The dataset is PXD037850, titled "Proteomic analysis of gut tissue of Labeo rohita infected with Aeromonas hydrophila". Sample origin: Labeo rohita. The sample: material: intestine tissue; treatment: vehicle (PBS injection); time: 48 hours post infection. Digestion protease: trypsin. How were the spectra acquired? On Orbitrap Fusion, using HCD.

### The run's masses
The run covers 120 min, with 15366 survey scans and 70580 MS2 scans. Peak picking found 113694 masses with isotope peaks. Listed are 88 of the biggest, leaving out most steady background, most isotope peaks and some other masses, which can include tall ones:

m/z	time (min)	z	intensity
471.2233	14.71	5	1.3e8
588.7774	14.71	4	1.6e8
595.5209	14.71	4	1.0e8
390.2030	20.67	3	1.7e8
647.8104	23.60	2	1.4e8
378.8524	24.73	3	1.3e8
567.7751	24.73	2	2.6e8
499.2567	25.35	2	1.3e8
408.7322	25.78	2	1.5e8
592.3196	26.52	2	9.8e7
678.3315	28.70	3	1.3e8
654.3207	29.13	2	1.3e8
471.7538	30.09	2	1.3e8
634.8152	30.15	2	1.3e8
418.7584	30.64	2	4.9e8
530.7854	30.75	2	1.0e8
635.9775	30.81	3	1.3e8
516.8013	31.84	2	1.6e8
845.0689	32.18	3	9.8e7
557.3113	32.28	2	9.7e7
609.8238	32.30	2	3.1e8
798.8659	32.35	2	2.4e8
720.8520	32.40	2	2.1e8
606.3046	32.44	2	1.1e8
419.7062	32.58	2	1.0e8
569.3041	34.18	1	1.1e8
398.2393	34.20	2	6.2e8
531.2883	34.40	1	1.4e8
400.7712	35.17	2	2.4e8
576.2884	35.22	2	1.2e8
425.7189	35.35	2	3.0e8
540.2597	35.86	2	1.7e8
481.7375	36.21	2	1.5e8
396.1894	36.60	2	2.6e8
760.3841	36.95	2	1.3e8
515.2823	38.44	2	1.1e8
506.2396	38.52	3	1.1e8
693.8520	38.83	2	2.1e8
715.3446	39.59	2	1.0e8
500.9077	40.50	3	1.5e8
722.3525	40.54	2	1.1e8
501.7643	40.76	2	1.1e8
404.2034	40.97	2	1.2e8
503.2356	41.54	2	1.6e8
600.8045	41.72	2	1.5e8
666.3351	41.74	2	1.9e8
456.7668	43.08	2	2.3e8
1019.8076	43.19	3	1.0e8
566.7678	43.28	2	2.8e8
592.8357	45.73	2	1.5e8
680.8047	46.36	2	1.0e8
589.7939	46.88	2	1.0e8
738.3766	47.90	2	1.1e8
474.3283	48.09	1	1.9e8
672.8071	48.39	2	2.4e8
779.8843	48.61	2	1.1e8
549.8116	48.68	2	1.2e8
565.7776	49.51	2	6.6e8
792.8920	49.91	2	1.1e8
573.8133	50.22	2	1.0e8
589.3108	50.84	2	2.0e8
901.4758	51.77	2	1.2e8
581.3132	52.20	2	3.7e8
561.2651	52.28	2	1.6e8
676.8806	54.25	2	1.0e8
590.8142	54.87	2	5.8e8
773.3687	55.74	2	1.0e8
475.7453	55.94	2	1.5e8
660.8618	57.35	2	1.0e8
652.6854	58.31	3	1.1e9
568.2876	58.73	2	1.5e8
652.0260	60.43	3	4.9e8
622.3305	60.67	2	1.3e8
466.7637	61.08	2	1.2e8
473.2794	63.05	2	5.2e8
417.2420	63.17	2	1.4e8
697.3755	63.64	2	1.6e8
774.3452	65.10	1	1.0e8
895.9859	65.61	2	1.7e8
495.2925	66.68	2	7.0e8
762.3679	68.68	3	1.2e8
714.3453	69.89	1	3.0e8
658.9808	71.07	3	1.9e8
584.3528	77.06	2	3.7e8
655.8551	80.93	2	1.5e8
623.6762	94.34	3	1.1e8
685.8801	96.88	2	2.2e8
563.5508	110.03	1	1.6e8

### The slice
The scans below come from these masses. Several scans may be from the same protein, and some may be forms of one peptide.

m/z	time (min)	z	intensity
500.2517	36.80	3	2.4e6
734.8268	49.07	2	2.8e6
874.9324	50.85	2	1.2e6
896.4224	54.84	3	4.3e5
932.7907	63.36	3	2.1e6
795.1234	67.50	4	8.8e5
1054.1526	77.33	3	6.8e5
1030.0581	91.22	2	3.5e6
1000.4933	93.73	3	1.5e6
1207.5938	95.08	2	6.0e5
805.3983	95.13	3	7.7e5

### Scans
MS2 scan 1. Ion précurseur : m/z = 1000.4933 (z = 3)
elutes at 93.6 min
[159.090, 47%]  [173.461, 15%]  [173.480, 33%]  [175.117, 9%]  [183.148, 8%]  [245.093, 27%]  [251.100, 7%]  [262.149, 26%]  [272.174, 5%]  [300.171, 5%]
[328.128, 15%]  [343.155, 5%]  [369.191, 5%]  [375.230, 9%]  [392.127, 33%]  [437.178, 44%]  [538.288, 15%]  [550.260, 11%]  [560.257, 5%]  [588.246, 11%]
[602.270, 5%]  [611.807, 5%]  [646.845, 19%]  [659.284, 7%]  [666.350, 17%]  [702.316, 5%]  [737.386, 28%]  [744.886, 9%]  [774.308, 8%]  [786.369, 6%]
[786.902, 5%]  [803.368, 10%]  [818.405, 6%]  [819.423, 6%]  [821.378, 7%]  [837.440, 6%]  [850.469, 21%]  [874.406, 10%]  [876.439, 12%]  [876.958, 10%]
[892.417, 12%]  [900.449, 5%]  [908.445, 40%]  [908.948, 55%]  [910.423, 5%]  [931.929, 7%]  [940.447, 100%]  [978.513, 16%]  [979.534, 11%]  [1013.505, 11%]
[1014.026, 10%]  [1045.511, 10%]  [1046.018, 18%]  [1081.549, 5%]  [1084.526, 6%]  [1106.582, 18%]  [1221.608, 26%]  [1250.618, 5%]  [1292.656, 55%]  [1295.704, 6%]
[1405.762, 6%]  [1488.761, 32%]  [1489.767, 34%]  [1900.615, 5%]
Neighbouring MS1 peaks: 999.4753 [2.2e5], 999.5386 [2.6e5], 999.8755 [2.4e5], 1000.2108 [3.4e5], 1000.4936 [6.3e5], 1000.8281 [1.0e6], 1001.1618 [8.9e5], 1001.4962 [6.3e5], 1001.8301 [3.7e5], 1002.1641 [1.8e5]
Identified fragments: 175.117 (y1 +R) | 262.149 (y2 +S) | 375.230 (y3 +I) | 538.288 (y4 +Y) | 666.350 (y5 +Q) | 737.386 (y6 +A) | 850.469 (y7 +I) | 1106.582 (y9 +QQ) | 1221.608 (y10 +D) | 1292.656 (y11 +A) | 1488.761 (y13 +PV) | 744.886 (y13++) | 818.405 (y14++ +M[+15.9949]) | 940.447 (y16++ +PM[+15.9949]) | 1045.511 (y18++ +PI) | 251.100 (b2 +SY) | 437.178 (b3 +W) | 550.260 (b4 +L) | 910.423 (b8) | 908.445 (y16-CH4SO++) | 931.929 (y16-NH3++) | 821.378 (b7-H2O) | 892.417 (b8-H2O) | 245.093 (int PM[+15.9949]) | 392.127 (int PM[+15.9949]M[+15.9949]) | 588.246 (int PM[+15.9949]M[+15.9949]PV) | 659.284 (int PM[+15.9949]M[+15.9949]PVA) | 159.090 (imm W) | 908.948 (y16-CH4SO++ isotope) | 1046.018 (y18++ isotope) | 1489.767 (y13 isotope)
Possible sequences:
#1 SYWLSTTAPIPM[+15.9949]M[+15.9949]PVADQQIAQYISR (high)

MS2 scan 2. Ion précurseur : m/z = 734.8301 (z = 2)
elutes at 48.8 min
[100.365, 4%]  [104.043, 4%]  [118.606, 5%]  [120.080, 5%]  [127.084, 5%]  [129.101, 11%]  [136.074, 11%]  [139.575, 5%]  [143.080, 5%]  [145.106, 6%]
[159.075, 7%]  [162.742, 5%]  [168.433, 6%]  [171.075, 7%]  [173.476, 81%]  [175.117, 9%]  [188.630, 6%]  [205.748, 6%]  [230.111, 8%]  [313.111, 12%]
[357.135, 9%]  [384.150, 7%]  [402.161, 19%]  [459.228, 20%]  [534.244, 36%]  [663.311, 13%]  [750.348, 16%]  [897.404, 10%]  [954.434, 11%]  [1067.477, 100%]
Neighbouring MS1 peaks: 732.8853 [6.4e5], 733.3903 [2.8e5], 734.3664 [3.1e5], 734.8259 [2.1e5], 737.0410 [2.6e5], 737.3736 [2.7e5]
Identified fragments: 175.117 (y1 +R) | 459.228 (y4 +P[+15.9949]GN) | 663.311 (y6 +GF) | 750.348 (y7 +S) | 897.404 (y8 +F) | 954.434 (y9 +G) | 1067.477 (y10 +P[+15.9949]) | 534.244 (y10++) | 402.161 (b5) | 313.111 (b4-H2O) | 384.150 (b5-H2O) | 143.080 (int P[+15.9949]G-CO) | 159.075 (int TG) | 171.075 (int P[+15.9949]G) | 230.111 (int TGA) | 120.080 (imm F)
Possible sequences:
#1 GDTGAP[+15.9949]GFSGFP[+15.9949]GNR (medium)

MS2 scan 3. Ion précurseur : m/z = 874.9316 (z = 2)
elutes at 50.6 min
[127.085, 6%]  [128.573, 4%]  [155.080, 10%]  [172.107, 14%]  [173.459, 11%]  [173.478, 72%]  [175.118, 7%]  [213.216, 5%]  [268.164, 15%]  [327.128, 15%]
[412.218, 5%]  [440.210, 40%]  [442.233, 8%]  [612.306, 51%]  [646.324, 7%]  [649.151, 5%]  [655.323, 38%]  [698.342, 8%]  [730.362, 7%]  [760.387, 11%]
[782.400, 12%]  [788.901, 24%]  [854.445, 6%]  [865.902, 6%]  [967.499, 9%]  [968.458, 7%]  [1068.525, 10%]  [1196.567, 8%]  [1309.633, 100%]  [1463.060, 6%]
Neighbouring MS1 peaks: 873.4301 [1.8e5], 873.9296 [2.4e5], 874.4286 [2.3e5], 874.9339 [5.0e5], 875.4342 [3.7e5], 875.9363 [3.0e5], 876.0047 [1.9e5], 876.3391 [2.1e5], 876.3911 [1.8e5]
Identified fragments: 175.118 (y1 +R) | 442.233 (y4 +PP[+15.9949]G) | 612.306 (y6 +P[+15.9949]G) | 1068.525 (y11) | 1309.633 (y14 +P[+15.9949]GA) | 655.323 (y14++) | 788.901 (y17++ +PGL) | 327.128 (b4) | 440.210 (b5 +L) | 646.324 (y14-H2O++) | 412.218 (a5) | 127.085 (int PG-CO) | 155.080 (int PG) | 268.164 (int PGL)
Possible sequences:
#1 GDPGLP[+15.9949]GATNAGLP[+15.9949]GPP[+15.9949]GR (very low)

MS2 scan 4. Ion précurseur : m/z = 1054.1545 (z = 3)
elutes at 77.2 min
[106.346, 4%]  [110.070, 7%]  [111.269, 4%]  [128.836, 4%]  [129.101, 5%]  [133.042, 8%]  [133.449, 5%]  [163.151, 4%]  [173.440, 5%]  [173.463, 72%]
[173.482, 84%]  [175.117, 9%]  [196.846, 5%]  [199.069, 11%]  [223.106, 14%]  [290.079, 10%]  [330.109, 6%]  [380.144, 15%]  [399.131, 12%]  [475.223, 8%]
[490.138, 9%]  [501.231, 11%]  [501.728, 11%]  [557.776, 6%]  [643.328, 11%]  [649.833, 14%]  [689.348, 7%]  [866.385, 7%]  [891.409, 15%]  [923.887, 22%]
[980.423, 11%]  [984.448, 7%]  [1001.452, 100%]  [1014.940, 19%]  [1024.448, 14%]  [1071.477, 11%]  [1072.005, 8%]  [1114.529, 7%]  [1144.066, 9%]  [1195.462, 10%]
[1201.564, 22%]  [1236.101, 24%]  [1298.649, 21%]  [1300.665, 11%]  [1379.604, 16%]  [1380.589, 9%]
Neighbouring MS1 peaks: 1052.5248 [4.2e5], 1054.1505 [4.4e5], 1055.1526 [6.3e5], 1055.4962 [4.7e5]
Identified fragments: 175.117 (y1 +R) | 643.328 (y5) | 1001.452 (y8 +PTC[+57.0215]) | 501.231 (y8++) | 1114.529 (y9 +I) | 557.776 (y9++) | 1201.564 (y10 +S) | 891.409 (y15++) | 1144.066 (y20++) | 1236.101 (y22++ +PS) | 330.109 (b3 +C[+39.9949]SV) | 490.138 (b4 +C[+57.0215]) | 1195.462 (b11) | 1379.604 (b13 +AI) | 866.385 (b16++ +HSQ) | 923.887 (b17++ +D) | 980.423 (b18++ +L) | 1014.940 (b19-H2O++) | 1071.477 (b20-H2O++) | 290.079 (int C[+57.0215]E) | 110.070 (imm H) | 133.042 (imm C(cam)) | 501.728 (y8++ isotope)
Possible sequences:
#1 C[+39.9949]SVC[+57.0215]EAPSHAIAIHSQDLSIPTC[+57.0215]PQGWR (low)

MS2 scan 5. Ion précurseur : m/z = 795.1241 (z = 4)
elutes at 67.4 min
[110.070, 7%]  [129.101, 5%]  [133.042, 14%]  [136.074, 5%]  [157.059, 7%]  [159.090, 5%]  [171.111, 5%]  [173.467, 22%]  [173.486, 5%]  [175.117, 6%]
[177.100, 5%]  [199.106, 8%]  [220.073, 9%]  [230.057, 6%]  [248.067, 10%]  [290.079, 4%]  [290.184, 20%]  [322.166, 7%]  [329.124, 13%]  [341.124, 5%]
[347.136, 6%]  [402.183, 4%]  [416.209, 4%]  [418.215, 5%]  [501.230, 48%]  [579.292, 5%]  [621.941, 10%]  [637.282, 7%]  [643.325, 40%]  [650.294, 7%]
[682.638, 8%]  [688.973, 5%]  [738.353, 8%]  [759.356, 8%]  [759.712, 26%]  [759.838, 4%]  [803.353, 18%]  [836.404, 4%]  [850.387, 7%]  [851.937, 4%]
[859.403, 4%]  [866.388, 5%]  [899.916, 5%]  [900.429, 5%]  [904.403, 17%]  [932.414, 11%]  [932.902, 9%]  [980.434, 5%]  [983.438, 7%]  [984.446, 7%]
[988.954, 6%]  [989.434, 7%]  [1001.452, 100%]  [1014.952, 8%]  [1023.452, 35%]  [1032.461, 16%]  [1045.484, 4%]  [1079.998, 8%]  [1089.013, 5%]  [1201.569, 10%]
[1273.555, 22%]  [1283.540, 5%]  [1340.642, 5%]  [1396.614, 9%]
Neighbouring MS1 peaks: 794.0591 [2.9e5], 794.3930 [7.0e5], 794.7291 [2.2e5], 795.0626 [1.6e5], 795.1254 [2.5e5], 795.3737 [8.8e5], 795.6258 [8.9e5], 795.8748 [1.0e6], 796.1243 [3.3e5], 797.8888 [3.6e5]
Identified fragments: 175.117 (y1 +R) | 418.215 (y3 +GW) | 643.325 (y5 +PQ) | 322.166 (y5++) | 803.353 (y6 +C[+57.0215]) | 402.183 (y6++) | 904.403 (y7 +T) | 1001.452 (y8 +P) | 501.230 (y8++) | 1201.569 (y10 +SI) | 248.067 (b2 +C[+57.0215]S) | 347.136 (b3 +V) | 1283.540 (b12) | 1396.614 (b13 +I) | 932.414 (b17++) | 621.941 (b17+++) | 988.954 (b18++ +L) | 1032.461 (b19++ +S) | 1089.013 (b20++ +I) | 983.438 (y8-H2O) | 230.057 (b2-H2O) | 329.124 (b3-H2O) | 980.434 (b18-NH3++) | 1023.452 (b19-H2O++) | 1079.998 (b20-H2O++) | 133.042 (a1) | 220.073 (a2) | 171.111 (int PT-CO) | 199.106 (int PT) | 290.079 (int C[+57.0215]E) | 110.070 (imm H) | 159.090 (imm W) | 984.446 (y8-H2O isotope)
Possible sequences:
#1 C[+57.0215]SVC[+57.0215]EAPSHAIAIHSQDLSIPTC[+57.0215]PQGWR (fairly high)

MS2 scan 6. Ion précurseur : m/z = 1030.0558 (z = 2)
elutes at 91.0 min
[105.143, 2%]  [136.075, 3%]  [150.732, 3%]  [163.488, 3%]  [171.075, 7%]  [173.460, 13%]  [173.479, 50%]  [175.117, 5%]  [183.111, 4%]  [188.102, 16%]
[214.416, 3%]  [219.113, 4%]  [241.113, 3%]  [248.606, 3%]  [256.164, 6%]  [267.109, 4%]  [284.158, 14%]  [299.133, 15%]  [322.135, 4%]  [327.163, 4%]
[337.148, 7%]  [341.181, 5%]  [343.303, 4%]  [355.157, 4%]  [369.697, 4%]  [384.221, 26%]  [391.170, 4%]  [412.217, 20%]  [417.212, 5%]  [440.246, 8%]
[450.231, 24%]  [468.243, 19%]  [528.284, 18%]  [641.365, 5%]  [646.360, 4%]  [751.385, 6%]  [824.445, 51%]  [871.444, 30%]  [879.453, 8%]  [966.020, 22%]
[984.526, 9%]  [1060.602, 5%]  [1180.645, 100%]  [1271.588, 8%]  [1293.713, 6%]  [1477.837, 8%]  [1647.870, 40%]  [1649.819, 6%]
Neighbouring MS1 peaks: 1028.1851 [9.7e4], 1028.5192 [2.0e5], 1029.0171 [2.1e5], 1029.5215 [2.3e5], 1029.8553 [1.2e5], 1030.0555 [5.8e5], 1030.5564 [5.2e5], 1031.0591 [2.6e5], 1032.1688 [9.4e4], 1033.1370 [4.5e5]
Identified fragments: 175.117 (y1 +R) | 871.444 (y7) | 984.526 (y8 +L) | 1180.645 (y10 +PV) | 1647.870 (y15) | 824.445 (y15++) | 966.020 (y18++ +P[+15.9949]GL) | 299.133 (b4) | 412.217 (b5 +L) | 879.453 (b10) | 384.221 (a5) | 171.075 (int P[+15.9949]G) | 284.158 (int P[+15.9949]GL) | 341.181 (int GLP[+15.9949]G) | 355.157 (int P[+15.9949]GPS) | 468.243 (int P[+15.9949]GPSL)
Possible sequences:
#1 GAP[+15.9949]GLP[+15.9949]GPSLPVLPVEELER (low)

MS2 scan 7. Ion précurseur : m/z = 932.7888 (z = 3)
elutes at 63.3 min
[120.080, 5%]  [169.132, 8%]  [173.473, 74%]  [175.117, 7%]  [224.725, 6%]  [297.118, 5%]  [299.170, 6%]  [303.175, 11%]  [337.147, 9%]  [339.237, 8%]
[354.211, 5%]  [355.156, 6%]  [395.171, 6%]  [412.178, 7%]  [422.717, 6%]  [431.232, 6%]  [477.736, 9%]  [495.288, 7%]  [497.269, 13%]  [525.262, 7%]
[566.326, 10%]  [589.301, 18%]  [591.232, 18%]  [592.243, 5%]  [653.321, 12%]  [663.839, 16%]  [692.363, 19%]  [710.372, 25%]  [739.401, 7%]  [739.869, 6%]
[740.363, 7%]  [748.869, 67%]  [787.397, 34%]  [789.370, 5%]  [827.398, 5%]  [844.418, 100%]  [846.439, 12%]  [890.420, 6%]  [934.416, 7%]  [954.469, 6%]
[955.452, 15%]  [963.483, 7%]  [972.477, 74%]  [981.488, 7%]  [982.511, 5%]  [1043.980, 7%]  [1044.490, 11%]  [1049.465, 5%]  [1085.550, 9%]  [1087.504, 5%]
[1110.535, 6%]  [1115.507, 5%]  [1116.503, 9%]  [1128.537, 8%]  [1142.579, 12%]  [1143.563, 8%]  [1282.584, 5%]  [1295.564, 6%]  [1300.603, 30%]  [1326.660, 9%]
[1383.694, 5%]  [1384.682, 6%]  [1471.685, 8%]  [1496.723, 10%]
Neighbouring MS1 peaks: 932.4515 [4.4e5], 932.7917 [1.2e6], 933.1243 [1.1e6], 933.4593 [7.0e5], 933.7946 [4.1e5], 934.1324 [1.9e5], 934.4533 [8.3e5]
Identified fragments: 175.117 (y1 +R) | 303.175 (y3 +GA) | 431.232 (y4 +Q) | 589.301 (y6 +GT) | 787.397 (y8 +PT) | 844.418 (y9 +G) | 422.717 (y9++) | 972.477 (y10 +Q) | 1085.550 (y11 +I) | 1142.579 (y12 +G) | 1326.660 (y14 +PS) | 663.839 (y14++) | 1383.694 (y15 +G) | 1496.723 (y16 +P[+15.9949]) | 748.869 (y16++) | 1043.980 (y22++) | 1087.504 (y23++ +S) | 495.288 (b6) | 566.326 (b7 +A) | 710.372 (b9 +GS) | 981.488 (b12 +P[+15.9949]GT) | 1300.603 (b15 +FGD) | 827.398 (y9-NH3) | 954.469 (y10-H2O) | 955.452 (y10-NH3) | 477.736 (y10-H2O++) | 739.869 (y16-H2O++) | 740.363 (y16-NH3++) | 692.363 (b9-H2O) | 963.483 (b12-H2O) | 1110.535 (b13-H2O) | 1282.584 (b15-H2O) | 299.170 (int GIQ) | 355.156 (int P[+15.9949]GPS) | 412.178 (int P[+15.9949]GPSG) | 525.262 (int P[+15.9949]GPSGI) | 591.232 (int P[+15.9949]GTFGD) | 120.080 (imm F) | 1044.490 (y22++ isotope)
Possible sequences:
#1 LGPVGAAGSP[+15.9949]GTFGDP[+15.9949]GPSGIQGPTGTQGAR (medium)

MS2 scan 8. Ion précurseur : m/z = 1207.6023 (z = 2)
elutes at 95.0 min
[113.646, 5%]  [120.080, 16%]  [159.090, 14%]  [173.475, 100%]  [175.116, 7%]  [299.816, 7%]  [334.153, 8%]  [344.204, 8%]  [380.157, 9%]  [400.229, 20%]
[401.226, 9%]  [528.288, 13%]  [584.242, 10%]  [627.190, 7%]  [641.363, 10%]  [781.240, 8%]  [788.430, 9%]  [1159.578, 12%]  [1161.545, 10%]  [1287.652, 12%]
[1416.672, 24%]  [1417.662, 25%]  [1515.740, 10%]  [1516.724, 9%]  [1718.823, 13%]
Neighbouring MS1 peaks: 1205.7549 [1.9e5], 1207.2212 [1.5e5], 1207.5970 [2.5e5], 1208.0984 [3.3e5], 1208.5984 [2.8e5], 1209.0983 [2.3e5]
Identified fragments: 175.116 (y1 +R) | 400.229 (y4 +GPA) | 528.288 (y5 +Q) | 641.363 (y6 +I) | 788.430 (y7 +F) | 1159.578 (y10 +NEQ) | 1287.652 (y11 +Q) | 1416.672 (y12 +E) | 1515.740 (y13 +V) | 584.242 (b4) | 380.157 (b3-H2O) | 334.153 (int FW) | 120.080 (imm F) | 159.090 (imm W)
Possible sequences:
#1 YSFWLTTVEQNEQFIQGPAR (fairly high)

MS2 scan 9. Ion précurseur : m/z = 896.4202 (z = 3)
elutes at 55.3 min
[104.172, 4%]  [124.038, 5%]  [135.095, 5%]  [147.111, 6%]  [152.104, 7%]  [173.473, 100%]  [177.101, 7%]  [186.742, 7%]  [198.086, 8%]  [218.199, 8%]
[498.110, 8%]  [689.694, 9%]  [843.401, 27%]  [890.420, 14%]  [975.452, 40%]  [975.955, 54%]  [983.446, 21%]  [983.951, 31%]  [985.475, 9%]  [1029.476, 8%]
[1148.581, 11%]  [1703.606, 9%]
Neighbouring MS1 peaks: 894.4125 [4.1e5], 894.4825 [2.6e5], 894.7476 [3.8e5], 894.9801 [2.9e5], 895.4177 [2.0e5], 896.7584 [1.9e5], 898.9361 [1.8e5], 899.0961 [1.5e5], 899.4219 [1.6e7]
Identified fragments: no ion series assigned
Possible sequences: unassigned

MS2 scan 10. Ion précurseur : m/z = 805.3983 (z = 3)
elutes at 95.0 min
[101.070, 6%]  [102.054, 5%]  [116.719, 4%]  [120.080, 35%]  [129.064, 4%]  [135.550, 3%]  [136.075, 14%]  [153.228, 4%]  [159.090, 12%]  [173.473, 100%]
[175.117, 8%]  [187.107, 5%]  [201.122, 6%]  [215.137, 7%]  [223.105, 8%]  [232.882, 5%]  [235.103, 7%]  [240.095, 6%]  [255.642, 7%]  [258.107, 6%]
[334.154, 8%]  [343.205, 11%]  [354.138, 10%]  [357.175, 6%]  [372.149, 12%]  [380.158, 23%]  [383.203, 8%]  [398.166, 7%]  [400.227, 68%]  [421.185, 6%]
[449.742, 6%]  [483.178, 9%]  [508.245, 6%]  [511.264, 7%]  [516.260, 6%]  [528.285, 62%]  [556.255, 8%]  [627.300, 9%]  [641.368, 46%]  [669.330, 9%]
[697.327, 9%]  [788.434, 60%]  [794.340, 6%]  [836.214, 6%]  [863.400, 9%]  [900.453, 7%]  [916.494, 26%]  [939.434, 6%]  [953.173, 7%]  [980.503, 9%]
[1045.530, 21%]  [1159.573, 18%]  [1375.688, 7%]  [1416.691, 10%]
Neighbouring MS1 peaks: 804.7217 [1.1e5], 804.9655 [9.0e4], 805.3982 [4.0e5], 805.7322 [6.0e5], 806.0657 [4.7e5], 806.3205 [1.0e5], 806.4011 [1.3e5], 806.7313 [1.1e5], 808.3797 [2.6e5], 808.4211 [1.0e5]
Same neutral mass as scan 8, in a different charge state and at about the same time. Shared peaks include scan 8's y1, y4, y5, y6, y7 and y10.
Identified fragments: 175.117 (y1 +R) | 343.205 (y3 +PA) | 400.227 (y4 +G) | 528.285 (y5 +Q) | 641.368 (y6 +I) | 788.434 (y7 +F) | 916.494 (y8 +Q) | 1045.530 (y9 +E) | 1159.573 (y10 +N) | 398.166 (b3 +YSF) | 697.327 (b5 +WL) | 383.203 (y4-NH3) | 511.264 (y5-NH3) | 380.158 (b3-H2O) | 223.105 (a2) | 669.330 (a5) | 201.122 (int TV) | 215.137 (int LT) | 235.103 (int SF) | 240.095 (int EQ-H2O) | 258.107 (int EQ) | 334.154 (int FW) | 354.138 (int EQN-H2O) | 357.175 (int VEQ) | 372.149 (int EQN) | 421.185 (int SFW) | 101.070 (imm Q) | 102.054 (imm E) | 120.080 (imm F) | 136.075 (imm Y) | 159.090 (imm W)
Possible sequences:
#1 YSFWLTTVEQNEQFIQGPAR (high)

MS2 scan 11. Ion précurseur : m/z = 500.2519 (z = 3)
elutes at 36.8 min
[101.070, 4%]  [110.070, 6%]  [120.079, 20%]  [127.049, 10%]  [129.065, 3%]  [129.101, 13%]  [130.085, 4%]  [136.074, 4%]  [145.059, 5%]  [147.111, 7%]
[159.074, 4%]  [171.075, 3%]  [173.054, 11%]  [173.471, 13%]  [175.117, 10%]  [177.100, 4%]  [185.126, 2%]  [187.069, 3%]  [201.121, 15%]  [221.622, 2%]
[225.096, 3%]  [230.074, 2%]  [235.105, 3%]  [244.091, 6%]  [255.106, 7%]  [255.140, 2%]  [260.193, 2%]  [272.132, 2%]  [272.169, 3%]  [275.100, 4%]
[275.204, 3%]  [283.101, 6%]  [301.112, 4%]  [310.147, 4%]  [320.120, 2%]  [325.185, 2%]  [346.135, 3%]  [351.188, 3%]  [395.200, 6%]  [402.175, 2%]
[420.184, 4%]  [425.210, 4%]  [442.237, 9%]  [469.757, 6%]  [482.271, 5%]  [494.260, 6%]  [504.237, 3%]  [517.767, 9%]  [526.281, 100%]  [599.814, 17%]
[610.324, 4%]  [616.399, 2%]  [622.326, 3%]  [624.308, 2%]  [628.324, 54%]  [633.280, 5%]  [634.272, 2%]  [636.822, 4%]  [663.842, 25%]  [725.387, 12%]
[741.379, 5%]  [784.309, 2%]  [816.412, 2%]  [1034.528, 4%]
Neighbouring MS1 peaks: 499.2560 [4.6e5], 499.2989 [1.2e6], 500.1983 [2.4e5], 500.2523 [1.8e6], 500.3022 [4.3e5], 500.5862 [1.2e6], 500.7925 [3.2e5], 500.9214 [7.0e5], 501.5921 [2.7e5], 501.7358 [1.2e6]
Identified fragments: 175.117 (y1 +R) | 272.169 (y2 +P) | 442.237 (y4 +P[+15.9949]G) | 221.622 (y4++) | 725.387 (y7 +P[+15.9949]GI) | 469.757 (y9++ +GR) | 526.281 (y10++ +P[+15.9949]) | 599.814 (y11++ +F) | 628.324 (y12++ +G) | 663.842 (y13++ +A) | 173.054 (b2 +GD) | 244.091 (b3 +A) | 301.112 (b4 +G) | 255.140 (y2-NH3) | 425.210 (y4-NH3) | 1034.528 (y10-NH3) | 517.767 (y10-NH3++) | 283.101 (b4-H2O) | 145.059 (a2) | 101.070 (int AG-CO) | 129.065 (int AG) | 159.074 (int DA-CO) | 171.075 (int P[+15.9949]G) | 187.069 (int DA) | 610.324 (int P[+15.9949]GRP[+15.9949]GI) | 120.079 (imm F)
Possible sequences:
#1 GDAGFP[+15.9949]GRP[+15.9949]GIP[+15.9949]GPR (medium)

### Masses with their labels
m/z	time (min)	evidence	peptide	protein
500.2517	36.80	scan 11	GDAGFP[+15.9949]GRP[+15.9949]GIP[+15.9949]GPR (uncertain)	Collagen alpha-6(IV) chain-like isoform X1 (A0A498NL83), if the peptide is right
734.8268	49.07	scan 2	GDTGAP[+15.9949]GFSGFP[+15.9949]GNR (uncertain)	Collagen alpha-6(IV) chain-like isoform X1 (A0A498NL83), if the peptide is right
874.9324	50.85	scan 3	GDPGLP[+15.9949]GATNAGLP[+15.9949]GPP[+15.9949]GR (only a guess)	Collagen alpha-6(IV) chain-like isoform X1 (A0A498NL83), if the peptide is right
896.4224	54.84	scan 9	unknown	-
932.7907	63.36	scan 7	LGPVGAAGSP[+15.9949]GTFGDP[+15.9949]GPSGIQGPTGTQGAR (uncertain)	Collagen alpha-6(IV) chain-like isoform X1 (A0A498NL83), if the peptide is right
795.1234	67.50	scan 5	C[+57.0215]SVC[+57.0215]EAPSHAIAIHSQDLSIPTC[+57.0215]PQGWR	Collagen alpha-6(IV) chain-like isoform X1 (A0A498NL83)
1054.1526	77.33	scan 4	C[+39.9949]SVC[+57.0215]EAPSHAIAIHSQDLSIPTC[+57.0215]PQGWR (only a guess)	Collagen alpha-6(IV) chain-like isoform X1 (A0A498NL83), if the peptide is right
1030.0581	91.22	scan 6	GAP[+15.9949]GLP[+15.9949]GPSLPVLPVEELER (only a guess)	Collagen alpha-6(IV) chain-like isoform X1 (A0A498NL83), if the peptide is right
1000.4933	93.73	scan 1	SYWLSTTAPIPM[+15.9949]M[+15.9949]PVADQQIAQYISR	Collagen alpha-6(IV) chain-like isoform X1 (A0A498NL83)
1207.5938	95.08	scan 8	YSFWLTTVEQNEQFIQGPAR	Collagen alpha-6(IV) chain-like isoform X1 (A0A498NL83)
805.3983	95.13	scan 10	YSFWLTTVEQNEQFIQGPAR	Collagen alpha-6(IV) chain-like isoform X1 (A0A498NL83)

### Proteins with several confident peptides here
- Scans 1, 5, 8 and 10: 3 peptides of Collagen alpha-6(IV) chain-like isoform X1 (ROHU_004516, A0A498NL83). These scans cover residues 1509-1562 and 1617-1636 of its 1658 residues. Scans 2, 3, 4, 6, 7 and 11 may belong here too.